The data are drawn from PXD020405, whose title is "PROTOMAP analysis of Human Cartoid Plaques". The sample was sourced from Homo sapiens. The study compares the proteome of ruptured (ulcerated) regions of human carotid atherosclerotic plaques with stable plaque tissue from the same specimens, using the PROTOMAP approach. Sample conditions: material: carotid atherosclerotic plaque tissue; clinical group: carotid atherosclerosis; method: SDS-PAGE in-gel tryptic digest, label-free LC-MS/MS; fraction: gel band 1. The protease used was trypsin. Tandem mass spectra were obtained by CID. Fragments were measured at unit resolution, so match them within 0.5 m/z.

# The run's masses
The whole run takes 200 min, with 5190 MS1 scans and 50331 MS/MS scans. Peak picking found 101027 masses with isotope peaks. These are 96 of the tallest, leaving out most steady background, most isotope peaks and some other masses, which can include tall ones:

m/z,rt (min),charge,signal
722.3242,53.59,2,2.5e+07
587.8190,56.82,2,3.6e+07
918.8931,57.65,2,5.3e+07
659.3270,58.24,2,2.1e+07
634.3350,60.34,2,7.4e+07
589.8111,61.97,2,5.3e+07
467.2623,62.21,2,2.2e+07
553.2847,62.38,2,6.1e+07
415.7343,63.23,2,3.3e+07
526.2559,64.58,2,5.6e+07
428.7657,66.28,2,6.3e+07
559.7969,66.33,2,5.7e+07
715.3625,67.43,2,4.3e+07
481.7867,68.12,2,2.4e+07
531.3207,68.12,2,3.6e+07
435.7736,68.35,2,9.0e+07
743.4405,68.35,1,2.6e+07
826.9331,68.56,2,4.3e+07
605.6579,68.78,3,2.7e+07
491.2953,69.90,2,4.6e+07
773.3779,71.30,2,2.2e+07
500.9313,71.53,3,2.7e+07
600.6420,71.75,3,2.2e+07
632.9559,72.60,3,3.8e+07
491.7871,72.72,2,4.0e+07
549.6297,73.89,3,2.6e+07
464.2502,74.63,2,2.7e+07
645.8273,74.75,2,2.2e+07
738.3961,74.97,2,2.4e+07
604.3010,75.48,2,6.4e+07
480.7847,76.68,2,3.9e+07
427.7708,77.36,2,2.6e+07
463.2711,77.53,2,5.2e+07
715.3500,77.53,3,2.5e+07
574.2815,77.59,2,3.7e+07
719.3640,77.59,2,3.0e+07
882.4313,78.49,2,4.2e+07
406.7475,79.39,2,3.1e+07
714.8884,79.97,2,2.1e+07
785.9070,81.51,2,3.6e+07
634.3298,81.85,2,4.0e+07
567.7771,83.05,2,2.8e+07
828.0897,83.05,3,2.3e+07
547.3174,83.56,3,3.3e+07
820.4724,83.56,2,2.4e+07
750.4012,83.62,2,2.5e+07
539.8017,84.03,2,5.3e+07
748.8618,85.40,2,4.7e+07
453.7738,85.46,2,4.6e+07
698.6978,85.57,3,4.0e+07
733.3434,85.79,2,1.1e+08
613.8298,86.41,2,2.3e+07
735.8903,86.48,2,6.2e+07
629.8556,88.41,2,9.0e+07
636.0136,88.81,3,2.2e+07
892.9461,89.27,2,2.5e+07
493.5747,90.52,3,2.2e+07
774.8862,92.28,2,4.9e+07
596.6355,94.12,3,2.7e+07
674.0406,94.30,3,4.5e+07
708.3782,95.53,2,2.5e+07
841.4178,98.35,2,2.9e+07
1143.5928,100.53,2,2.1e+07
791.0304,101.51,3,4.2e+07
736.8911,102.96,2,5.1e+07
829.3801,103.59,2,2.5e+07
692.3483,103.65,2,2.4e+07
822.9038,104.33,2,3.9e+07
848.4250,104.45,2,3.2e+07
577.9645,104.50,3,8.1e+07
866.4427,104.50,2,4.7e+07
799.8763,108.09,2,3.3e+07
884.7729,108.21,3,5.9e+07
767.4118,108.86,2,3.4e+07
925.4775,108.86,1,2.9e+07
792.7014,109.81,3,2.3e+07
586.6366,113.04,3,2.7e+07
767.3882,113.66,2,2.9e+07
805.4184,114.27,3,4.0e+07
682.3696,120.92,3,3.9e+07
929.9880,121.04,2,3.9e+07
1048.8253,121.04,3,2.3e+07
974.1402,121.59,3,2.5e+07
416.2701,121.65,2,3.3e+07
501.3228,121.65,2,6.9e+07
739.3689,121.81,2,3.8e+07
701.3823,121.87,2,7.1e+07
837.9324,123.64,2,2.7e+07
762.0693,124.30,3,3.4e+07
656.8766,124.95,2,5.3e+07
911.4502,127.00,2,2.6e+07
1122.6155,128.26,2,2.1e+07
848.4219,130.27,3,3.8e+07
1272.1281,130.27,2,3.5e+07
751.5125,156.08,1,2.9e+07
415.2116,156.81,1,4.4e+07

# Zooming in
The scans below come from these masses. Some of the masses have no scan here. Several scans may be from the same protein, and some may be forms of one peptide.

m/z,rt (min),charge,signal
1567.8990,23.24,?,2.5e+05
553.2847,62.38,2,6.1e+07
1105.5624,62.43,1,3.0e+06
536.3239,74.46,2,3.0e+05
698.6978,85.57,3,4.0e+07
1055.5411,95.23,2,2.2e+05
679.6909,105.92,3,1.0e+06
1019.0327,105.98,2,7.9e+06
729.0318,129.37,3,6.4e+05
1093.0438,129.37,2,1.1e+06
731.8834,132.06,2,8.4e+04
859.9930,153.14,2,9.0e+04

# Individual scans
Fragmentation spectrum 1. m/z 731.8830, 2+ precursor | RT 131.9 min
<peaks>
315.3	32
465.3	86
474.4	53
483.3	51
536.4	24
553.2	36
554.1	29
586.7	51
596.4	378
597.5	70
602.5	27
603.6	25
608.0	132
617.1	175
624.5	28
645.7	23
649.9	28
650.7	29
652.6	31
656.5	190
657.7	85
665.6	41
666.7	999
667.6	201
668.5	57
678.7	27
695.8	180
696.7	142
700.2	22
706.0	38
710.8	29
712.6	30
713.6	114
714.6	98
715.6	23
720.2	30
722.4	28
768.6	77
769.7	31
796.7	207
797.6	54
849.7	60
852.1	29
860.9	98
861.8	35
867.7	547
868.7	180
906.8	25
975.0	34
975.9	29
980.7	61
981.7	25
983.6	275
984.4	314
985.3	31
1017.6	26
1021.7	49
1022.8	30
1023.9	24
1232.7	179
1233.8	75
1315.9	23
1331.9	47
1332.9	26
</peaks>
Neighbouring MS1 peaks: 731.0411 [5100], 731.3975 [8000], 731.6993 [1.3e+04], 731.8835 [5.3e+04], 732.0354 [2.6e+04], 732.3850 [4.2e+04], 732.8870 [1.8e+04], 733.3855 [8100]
Fragment ions: b2 at 315.3 | b4-H2O at 465.3 | b4 at 483.3 | y5 at 596.4 | y5 isotope at 597.5 | b6 at 667.6 | b6 isotope at 668.5 | b7 at 768.6 | b7 isotope at 769.7 | y7 at 796.7 | y7 isotope at 797.6 | y8 at 867.7 | y8 isotope at 868.7 | y9 at 980.7 | y9 isotope at 981.7 | b11 at 1232.7 | b11 isotope at 1233.8 | b12 at 1331.9 | b12 isotope at 1332.9
Potential peptides:
1) WQPAIATVDSYVI (confidence 0.99)

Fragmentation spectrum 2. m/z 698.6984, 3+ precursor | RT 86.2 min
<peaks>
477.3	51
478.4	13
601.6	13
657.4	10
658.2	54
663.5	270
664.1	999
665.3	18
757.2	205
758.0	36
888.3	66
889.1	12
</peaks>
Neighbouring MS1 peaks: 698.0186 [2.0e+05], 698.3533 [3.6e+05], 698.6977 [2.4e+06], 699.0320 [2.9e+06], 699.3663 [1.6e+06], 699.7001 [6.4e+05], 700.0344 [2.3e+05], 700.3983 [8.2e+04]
Fragment ions: none
Potential peptides:
1) ITYVPITGGTPSMVTVD[Carbamidomethyl]GTK (confidence 0.15)
2) ITYVPITGGTPSM[Carbamidomethyl]VTVDGTK (confidence 0.15)

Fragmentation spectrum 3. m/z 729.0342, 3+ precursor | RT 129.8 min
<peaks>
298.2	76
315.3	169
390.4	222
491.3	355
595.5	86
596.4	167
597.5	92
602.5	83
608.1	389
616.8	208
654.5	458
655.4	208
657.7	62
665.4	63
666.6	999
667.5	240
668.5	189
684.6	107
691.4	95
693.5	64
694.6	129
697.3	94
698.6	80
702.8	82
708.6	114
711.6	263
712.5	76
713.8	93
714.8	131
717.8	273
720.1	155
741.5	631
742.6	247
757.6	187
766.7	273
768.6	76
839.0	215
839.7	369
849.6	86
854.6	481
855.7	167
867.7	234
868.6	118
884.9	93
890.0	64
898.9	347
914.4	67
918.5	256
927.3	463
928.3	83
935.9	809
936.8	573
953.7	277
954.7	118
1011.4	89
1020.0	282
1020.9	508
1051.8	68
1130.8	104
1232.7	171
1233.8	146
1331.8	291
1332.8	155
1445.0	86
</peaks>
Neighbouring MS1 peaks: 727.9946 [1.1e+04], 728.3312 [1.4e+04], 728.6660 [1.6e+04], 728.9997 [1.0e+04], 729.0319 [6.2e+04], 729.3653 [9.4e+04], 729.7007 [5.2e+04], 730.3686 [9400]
Relative to scan 1, the neutral mass is about 722.33 Da heavier. Shared peaks include scan 1's b7, b11 and b12.
Fragment ions: b2-NH3 at 298.2 | b2 or y2-H2O at 315.3 | y3 at 390.4 | y4 at 491.3 | b5 at 596.4 | y10(2+) at 602.5 | b11-H2O(2+) at 608.1 | b11(2+) at 616.8 | y5 at 654.5 | y5 isotope at 655.4 | b12-H2O(2+) at 657.7 | b12(2+) at 666.6 | y6 at 741.5 | y6 isotope at 742.6 | b14-H2O(2+) at 757.6 | b14(2+) at 766.7 | b7 at 768.6 | b8-H2O at 849.6 | y7 at 854.6 | y7 isotope at 855.7 | b8 at 867.7 | b8 isotope at 868.6 | b16(2+) at 898.9 | b17(2+) at 927.3 | y17(2+) at 935.9 | y8 at 953.7 | y8 isotope at 954.7 | b18-H2O(2+) at 1011.4 | b18(2+) at 1020.0 | b10-H2O at 1051.8 | b11 at 1232.7 | b11 isotope at 1233.8 | b12 at 1331.8 | b12 isotope at 1332.8 | b13 at 1445.0
Potential peptides:
1) WQPAIATVDSYVISYTGE[Carbamidomethyl]K (confidence 0.70)

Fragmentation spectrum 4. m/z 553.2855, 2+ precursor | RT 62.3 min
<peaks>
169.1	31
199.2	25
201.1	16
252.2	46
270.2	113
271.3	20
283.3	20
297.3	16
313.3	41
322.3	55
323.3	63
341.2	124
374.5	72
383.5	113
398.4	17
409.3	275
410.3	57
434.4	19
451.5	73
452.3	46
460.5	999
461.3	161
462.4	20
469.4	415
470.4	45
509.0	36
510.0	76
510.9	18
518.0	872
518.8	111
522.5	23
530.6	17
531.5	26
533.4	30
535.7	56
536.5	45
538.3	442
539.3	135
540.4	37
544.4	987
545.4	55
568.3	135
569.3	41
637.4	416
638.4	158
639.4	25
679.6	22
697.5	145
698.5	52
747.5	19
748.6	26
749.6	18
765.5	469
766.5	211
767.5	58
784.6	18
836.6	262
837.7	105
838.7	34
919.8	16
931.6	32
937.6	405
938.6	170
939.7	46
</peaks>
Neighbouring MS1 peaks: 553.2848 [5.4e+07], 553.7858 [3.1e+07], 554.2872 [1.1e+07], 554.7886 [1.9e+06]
Fragment ions: b2 at 169.1 | b3-H2O at 252.2 | b3 at 270.2 | a4 at 313.3 | y2 at 322.3 | b4-H2O at 323.3 | b4 at 341.2 | y6(2+) at 383.5 | y3 at 409.3 | y3 isotope at 410.3 | y8-H2O(2+) at 460.5 | b5 at 469.4 | b5 isotope at 470.4 | y9(2+) at 518.0 | y4 at 538.3 | y4 isotope at 539.3 | prec-H2O(2+) at 544.4 | b6 at 568.3 | b6 isotope at 569.3 | y5 at 637.4 | y5 isotope at 638.4 | b7-H2O at 679.6 | b7 at 697.5 | b7 isotope at 698.5 | y6-H2O at 747.5 | y6 at 765.5 | y6 isotope at 766.5 | y7 at 836.6 | y7 isotope at 837.7 | b9 at 931.6 | y8 at 937.6 | y8 isotope at 938.6
Potential peptides:
1) APTAQVESFR (confidence 0.99)

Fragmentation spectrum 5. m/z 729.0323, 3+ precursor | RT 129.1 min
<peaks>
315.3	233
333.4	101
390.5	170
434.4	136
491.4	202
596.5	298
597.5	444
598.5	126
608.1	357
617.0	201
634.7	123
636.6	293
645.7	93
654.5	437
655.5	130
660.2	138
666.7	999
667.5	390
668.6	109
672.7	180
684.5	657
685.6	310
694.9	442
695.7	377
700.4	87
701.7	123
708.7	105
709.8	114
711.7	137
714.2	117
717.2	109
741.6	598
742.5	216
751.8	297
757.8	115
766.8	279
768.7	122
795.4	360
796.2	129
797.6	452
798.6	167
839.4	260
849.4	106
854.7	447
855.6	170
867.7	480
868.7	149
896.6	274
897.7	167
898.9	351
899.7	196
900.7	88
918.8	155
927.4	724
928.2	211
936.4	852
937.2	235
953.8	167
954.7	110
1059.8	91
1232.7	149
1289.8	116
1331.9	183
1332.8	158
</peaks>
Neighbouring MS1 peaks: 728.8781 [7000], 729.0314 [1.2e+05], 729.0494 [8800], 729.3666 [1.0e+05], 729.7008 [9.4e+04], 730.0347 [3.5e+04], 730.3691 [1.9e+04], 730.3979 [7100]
Compared with scan 1, this peptide measures about 722.32 Da heavier. Recurring here: that scan's b2, b7, b11 and b12.
Fragment ions: b2 at 315.3 | y2 at 333.4 | y3 at 390.5 | y4 at 491.4 | b5 at 596.5 | b11-H2O(2+) at 608.1 | b11(2+) at 617.0 | y5 at 654.5 | y5 isotope at 655.5 | y11(2+) at 660.2 | b12(2+) at 666.7 | y12(2+) at 709.8 | b13-H2O(2+) at 714.2 | y6 at 741.6 | y6 isotope at 742.5 | b14(2+) at 766.8 | b7 at 768.7 | y14(2+) at 795.4 | y7 at 854.7 | y7 isotope at 855.6 | b8 at 867.7 | b8 isotope at 868.7 | b16(2+) at 898.9 | b17(2+) at 927.4 | y17(2+) at 936.4 | y8 at 953.8 | y8 isotope at 954.7 | b11 at 1232.7 | b12 at 1331.9 | b12 isotope at 1332.8
Potential peptides:
1) WQPAIATVDSYVISYTGE[Carbamidomethyl]K (confidence 0.60)
2) WQPAIATVD[Carbamidomethyl]SYVISYTGEK (confidence 0.10)

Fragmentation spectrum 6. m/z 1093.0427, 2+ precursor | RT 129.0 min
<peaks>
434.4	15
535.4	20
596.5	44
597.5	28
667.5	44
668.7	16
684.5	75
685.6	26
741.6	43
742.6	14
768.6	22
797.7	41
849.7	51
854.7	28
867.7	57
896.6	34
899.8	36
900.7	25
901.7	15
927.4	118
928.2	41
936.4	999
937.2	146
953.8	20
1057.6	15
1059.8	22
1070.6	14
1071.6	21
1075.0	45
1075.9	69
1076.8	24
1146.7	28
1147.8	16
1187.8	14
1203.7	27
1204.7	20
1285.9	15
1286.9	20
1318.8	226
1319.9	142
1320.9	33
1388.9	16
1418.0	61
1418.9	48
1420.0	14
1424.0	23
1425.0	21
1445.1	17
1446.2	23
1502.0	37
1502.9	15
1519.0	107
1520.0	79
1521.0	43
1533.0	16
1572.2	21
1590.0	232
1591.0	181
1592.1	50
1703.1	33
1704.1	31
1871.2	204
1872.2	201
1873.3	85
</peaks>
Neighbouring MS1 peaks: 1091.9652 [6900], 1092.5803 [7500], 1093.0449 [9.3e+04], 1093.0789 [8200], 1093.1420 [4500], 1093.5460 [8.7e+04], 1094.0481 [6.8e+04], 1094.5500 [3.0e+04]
Relative to scan 1, the neutral mass is about 722.32 Da heavier. Recurring here: that scan's b7. Shifted by that mass: scan 1's y5 to 1318.8 (y11 here), y7 to 1519.0 (y13 here), y8 to 1590.0 (y14 here), y9 to 1703.1 (y15 here).
Fragment ions: y4 at 434.4 | b5 at 596.5 | y6 at 684.5 | y6 isotope at 685.6 | b7 at 768.6 | y7 at 797.7 | b8-H2O at 849.7 | b8 at 867.7 | y8 at 896.6 | y17-H2O(2+) at 927.4 | y17(2+) at 936.4 | y9 at 1059.8 | y10 at 1146.7 | y10 isotope at 1147.8 | y11 at 1318.8 | y11 isotope at 1319.9 | b12 at 1388.9 | y12 at 1418.0 | y12 isotope at 1418.9 | b13 at 1502.0 | b13 isotope at 1502.9 | y13 at 1519.0 | y13 isotope at 1520.0 | y14 at 1590.0 | y14 isotope at 1591.0 | y15 at 1703.1 | y15 isotope at 1704.1 | y17 at 1871.2 | y17 isotope at 1872.2
Potential peptides:
1) WQPAIATVD[Carbamidomethyl]SYVISYTGEK (confidence 0.70)

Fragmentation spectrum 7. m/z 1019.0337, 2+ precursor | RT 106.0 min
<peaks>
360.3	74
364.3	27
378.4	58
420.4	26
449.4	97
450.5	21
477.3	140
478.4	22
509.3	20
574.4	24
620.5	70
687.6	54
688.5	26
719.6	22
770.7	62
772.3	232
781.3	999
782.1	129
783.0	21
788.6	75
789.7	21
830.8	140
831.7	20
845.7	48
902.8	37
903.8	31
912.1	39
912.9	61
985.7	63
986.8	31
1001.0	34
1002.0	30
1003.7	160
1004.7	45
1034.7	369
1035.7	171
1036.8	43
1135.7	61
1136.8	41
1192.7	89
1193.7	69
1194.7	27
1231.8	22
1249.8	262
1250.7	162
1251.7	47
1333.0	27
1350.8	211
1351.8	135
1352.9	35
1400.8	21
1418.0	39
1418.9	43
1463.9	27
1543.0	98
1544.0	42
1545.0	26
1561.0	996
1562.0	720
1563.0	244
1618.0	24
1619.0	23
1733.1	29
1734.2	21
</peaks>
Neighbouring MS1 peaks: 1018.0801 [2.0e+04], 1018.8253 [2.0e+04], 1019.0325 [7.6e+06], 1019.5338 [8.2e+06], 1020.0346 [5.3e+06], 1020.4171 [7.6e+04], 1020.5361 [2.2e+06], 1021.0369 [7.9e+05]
Fragment ions: b3-H2O at 360.3 | b3 at 378.4 | y4 at 420.4 | a4 at 449.4 | b4 at 477.3 | b4 isotope at 478.4 | b5 at 574.4 | y6 at 620.5 | b6 at 687.6 | b6 isotope at 688.5 | y7 at 719.6 | b7-H2O at 770.7 | y16-H2O(2+) at 772.3 | y16(2+) at 781.3 | b7 at 788.6 | b7 isotope at 789.7 | y17(2+) at 830.8 | b8 at 845.7 | y18(2+) at 912.1 | b10-H2O at 985.7 | b10-H2O isotope at 986.8 | b10 at 1003.7 | b10 isotope at 1004.7 | y10 at 1034.7 | y10 isotope at 1035.7 | y11 at 1135.7 | y11 isotope at 1136.8 | y12 at 1192.7 | y12 isotope at 1193.7 | y13-H2O at 1231.8 | y13 at 1249.8 | y13 isotope at 1250.7 | y14 at 1350.8 | y14 isotope at 1351.8 | b14 at 1418.0 | b14 isotope at 1418.9 | y15 at 1463.9 | y16-H2O at 1543.0 | y16 at 1561.0 | y16 isotope at 1562.0 | b16 at 1618.0 | b16 isotope at 1619.0 | b17 at 1733.1 | b17 isotope at 1734.2
Potential peptides:
1) ITYVPITGGTPSMVTVDGTK (confidence 0.99)

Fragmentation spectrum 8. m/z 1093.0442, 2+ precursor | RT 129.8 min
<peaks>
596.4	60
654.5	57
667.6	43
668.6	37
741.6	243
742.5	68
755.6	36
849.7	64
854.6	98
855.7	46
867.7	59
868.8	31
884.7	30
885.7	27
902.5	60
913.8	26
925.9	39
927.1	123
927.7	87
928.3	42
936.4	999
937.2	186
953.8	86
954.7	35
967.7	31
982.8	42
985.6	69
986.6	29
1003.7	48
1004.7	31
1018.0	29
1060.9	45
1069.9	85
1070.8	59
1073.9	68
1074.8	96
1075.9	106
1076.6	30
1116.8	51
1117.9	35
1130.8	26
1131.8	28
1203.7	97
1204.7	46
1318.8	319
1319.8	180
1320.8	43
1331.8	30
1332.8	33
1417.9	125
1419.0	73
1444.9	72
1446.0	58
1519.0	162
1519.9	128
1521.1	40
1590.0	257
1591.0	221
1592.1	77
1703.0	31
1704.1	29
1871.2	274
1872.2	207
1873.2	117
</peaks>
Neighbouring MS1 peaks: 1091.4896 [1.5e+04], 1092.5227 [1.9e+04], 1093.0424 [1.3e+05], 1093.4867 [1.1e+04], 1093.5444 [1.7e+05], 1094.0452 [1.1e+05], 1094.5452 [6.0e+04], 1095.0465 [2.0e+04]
Relative to scan 1, the neutral mass is about 722.32 Da heavier. Shared peaks include that scan's b6 and b12. Moved by the same mass: scan 1's y5 to 1318.8 (y11 here), y7 to 1519.0 (y13 here), y8 to 1590.0 (y14 here), y9 to 1703.0 (y15 here).
Fragment ions: b5 at 596.4 | y5 at 654.5 | b6 at 667.6 | y6 at 741.6 | y6 isotope at 742.5 | b8-H2O at 849.7 | y7 at 854.6 | y7 isotope at 855.7 | b8 at 867.7 | b8 isotope at 868.8 | y17(2+) at 936.4 | y8 at 953.8 | b9 at 982.8 | b10 at 1069.9 | b10 isotope at 1070.8 | y9 at 1116.8 | y9 isotope at 1117.9 | y10 at 1203.7 | y10 isotope at 1204.7 | y11 at 1318.8 | y11 isotope at 1319.8 | b12 at 1331.8 | y12 at 1417.9 | y12 isotope at 1419.0 | b13 at 1444.9 | b13 isotope at 1446.0 | y13 at 1519.0 | y13 isotope at 1519.9 | y14 at 1590.0 | y14 isotope at 1591.0 | y15 at 1703.0 | y15 isotope at 1704.1 | y17 at 1871.2 | y17 isotope at 1872.2
Potential peptides:
1) WQPAIATVDSYVISYTGE[Carbamidomethyl]K (confidence 0.70)

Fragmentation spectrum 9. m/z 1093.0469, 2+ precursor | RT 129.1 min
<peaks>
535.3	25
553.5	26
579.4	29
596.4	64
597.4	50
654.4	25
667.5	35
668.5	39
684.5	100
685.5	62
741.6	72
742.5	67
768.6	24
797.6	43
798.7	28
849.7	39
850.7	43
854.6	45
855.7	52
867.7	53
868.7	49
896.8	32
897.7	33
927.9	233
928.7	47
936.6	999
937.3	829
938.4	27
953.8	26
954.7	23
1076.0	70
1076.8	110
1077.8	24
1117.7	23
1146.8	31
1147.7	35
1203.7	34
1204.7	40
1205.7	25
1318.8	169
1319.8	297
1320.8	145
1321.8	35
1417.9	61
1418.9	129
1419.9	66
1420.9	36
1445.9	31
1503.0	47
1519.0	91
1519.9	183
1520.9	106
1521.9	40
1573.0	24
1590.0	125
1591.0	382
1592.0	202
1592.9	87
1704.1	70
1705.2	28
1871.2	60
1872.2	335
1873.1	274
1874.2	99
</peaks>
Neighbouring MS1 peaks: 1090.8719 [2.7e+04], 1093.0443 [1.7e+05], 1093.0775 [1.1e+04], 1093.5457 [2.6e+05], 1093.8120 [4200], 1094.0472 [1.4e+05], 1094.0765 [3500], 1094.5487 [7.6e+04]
Against scan 1, this peptide measures about 722.33 Da heavier. Shared peaks include that scan's b6 and b7. Moved by the same mass: scan 1's y5 to 1318.8 (y11 here), y7 to 1519.0 (y13 here), y8 to 1590.0 (y14 here).
Fragment ions: b5-NH3 at 579.4 | b5 at 596.4 | y5 at 654.4 | b6 at 667.5 | y6 at 741.6 | b7 at 768.6 | b8-H2O at 849.7 | b8-NH3 at 850.7 | y7 at 854.6 | b8 at 867.7 | y8 at 953.8 | y10 at 1203.7 | a11 at 1204.7 | y11 at 1318.8 | y12 at 1417.9 | y13 at 1519.0 | y14-NH3 at 1573.0 | y14 at 1590.0 | y17 at 1871.2
Potential peptides:
1) WQPAIATVDSYVISYTGE[Carbamidomethyl]K (confidence 0.55)
2) WQPAIATVD[Carbamidomethyl]SYVISYTGEK (confidence 0.15)

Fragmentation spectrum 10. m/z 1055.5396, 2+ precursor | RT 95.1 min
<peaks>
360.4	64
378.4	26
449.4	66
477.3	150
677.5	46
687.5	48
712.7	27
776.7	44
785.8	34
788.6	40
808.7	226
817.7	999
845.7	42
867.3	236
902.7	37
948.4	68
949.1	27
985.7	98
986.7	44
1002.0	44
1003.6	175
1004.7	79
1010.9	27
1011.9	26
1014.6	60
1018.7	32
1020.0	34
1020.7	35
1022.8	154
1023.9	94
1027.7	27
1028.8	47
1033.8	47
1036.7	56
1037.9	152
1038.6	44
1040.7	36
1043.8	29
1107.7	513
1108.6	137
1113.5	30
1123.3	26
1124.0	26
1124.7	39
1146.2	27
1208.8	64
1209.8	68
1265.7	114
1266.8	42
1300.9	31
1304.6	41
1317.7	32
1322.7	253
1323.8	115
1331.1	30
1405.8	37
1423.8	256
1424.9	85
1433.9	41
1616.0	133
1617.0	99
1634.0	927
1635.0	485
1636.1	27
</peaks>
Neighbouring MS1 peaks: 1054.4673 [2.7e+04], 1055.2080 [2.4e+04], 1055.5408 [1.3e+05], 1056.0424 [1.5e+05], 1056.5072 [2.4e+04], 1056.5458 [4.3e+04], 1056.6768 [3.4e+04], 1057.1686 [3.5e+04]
Against scan 7, the neutral mass is about 73.01 Da heavier. The peaks in common include that scan's b3, b6, b7 and b10. Shifted by that mass: that scan's y10 to 1107.7, y11 to 1208.8, y12 to 1265.7, y13 to 1322.7, y14 to 1423.8.
Fragment ions: b3-H2O at 360.4 | b3 at 378.4 | a4 at 449.4 | y4 or b4 at 477.3 | y6 at 677.5 | b6 at 687.5 | b7 at 788.6 | y16-H2O(2+) at 808.7 | y16(2+) at 817.7 | y17(2+) at 867.3 | b9 at 902.7 | b10-H2O at 985.7 | b10-H2O isotope at 986.7 | b10 at 1003.6 | b10 isotope at 1004.7 | y10 at 1107.7 | y10 isotope at 1108.6 | y11 at 1208.8 | y12 at 1265.7 | y12 isotope at 1266.8 | y13-H2O at 1304.6 | b13-NH3 at 1317.7 | y13 at 1322.7 | y13 isotope at 1323.8 | y14-H2O at 1405.8 | y14 at 1423.8 | y14 isotope at 1424.9 | b14 at 1433.9 | b16-H2O at 1616.0 | b16-H2O isotope at 1617.0 | y16 at 1634.0 | y16 isotope at 1635.0
Potential peptides:
1) ITYVPITGGTPSM[Oxidation]VTVD[Carbamidomethyl]GTK (confidence 0.60)
2) ITYVPITGGTP[Oxidation]SMVTVD[Carbamidomethyl]GTK (confidence 0.05)

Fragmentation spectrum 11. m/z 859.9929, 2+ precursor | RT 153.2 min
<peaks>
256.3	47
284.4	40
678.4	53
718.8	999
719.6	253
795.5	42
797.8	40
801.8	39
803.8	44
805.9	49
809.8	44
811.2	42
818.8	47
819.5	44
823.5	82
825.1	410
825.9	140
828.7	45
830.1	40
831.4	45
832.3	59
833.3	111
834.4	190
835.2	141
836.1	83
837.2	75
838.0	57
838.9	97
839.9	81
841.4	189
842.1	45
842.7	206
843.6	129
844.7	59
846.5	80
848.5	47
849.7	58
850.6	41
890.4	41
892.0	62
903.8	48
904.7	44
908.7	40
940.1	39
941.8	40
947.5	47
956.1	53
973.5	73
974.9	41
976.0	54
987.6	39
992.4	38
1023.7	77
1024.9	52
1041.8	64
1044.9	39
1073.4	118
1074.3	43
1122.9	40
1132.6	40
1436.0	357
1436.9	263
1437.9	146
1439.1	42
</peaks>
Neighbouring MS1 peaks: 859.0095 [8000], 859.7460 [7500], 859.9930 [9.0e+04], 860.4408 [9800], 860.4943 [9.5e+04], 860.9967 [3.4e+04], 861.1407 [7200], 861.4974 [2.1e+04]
Fragment ions: none
Potential peptides: unknown

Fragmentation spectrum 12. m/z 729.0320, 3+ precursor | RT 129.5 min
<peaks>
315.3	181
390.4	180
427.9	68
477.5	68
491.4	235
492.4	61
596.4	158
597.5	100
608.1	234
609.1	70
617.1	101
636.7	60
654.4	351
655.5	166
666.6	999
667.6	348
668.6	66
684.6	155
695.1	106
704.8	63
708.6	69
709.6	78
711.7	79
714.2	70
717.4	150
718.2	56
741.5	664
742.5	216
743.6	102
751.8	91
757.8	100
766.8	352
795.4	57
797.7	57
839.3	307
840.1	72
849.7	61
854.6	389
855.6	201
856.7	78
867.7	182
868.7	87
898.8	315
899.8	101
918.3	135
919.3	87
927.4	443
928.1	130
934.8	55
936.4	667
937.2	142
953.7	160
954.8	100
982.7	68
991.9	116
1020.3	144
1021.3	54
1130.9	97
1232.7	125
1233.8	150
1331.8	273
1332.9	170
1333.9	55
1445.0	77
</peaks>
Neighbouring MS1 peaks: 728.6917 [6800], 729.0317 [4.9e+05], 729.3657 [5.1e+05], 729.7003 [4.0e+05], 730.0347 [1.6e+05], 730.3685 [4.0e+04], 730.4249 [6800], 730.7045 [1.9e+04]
Against scan 1, this peptide measures about 722.32 Da heavier. Recurring here: scan 1's b2, b11 and b12.
Fragment ions: b2 at 315.3 | y3 at 390.4 | y7(2+) at 427.9 | y8(2+) at 477.5 | y4 at 491.4 | y4 isotope at 492.4 | b5 at 596.4 | b11-H2O(2+) at 608.1 | b11(2+) at 617.1 | y5 at 654.4 | y5 isotope at 655.5 | b12(2+) at 666.6 | y12(2+) at 709.6 | b13-H2O(2+) at 714.2 | y6 at 741.5 | y6 isotope at 742.5 | b14-H2O(2+) at 757.8 | b14(2+) at 766.8 | b15-H2O(2+) at 839.3 | b8-H2O at 849.7 | y7 at 854.6 | y7 isotope at 855.6 | b8 at 867.7 | b8 isotope at 868.7 | b16(2+) at 898.8 | b17-H2O(2+) at 918.3 | b17(2+) at 927.4 | y17(2+) at 936.4 | y8 at 953.7 | y8 isotope at 954.8 | b9 at 982.7 | b18(2+) at 1020.3 | b11 at 1232.7 | b12 at 1331.8 | b12 isotope at 1332.9 | b13 at 1445.0
Potential peptides:
1) WQPAIATVDSYVISYTGE[Carbamidomethyl]K (confidence 0.70)

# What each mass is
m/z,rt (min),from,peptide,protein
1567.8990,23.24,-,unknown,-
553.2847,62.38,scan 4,APTAQVESFR,TNC
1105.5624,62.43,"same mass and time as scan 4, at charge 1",APTAQVESFR,TNC
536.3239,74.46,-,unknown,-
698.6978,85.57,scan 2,ITYVPITGGTPSMVTVD[Carbamidomethyl]GTK (only a guess),"TNC, if the peptide is right"
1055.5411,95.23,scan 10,ITYVPITGGTPSM[Oxidation]VTVD[Carbamidomethyl]GTK (uncertain),"TNC, if the peptide is right"
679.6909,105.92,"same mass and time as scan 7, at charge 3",ITYVPITGGTPSMVTVDGTK,TNC
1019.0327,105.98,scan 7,ITYVPITGGTPSMVTVDGTK,TNC
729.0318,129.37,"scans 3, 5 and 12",WQPAIATVDSYVISYTGE[Carbamidomethyl]K (uncertain),"TNC, if the peptide is right"
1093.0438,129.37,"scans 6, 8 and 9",WQPAIATVD[Carbamidomethyl]SYVISYTGEK (uncertain),"TNC, if the peptide is right"
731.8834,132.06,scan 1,WQPAIATVDSYVI,TNC
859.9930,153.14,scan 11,unknown,-

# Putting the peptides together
- Scans 1, 4 and 7: 3 peptides of Tenascin (TNC, P24821). These scans cover residues 1732-1761 and 1819-1831 of its 2201 residues. Scans 2, 3, 5, 6, 8, 9, 10 and 12 may belong here too.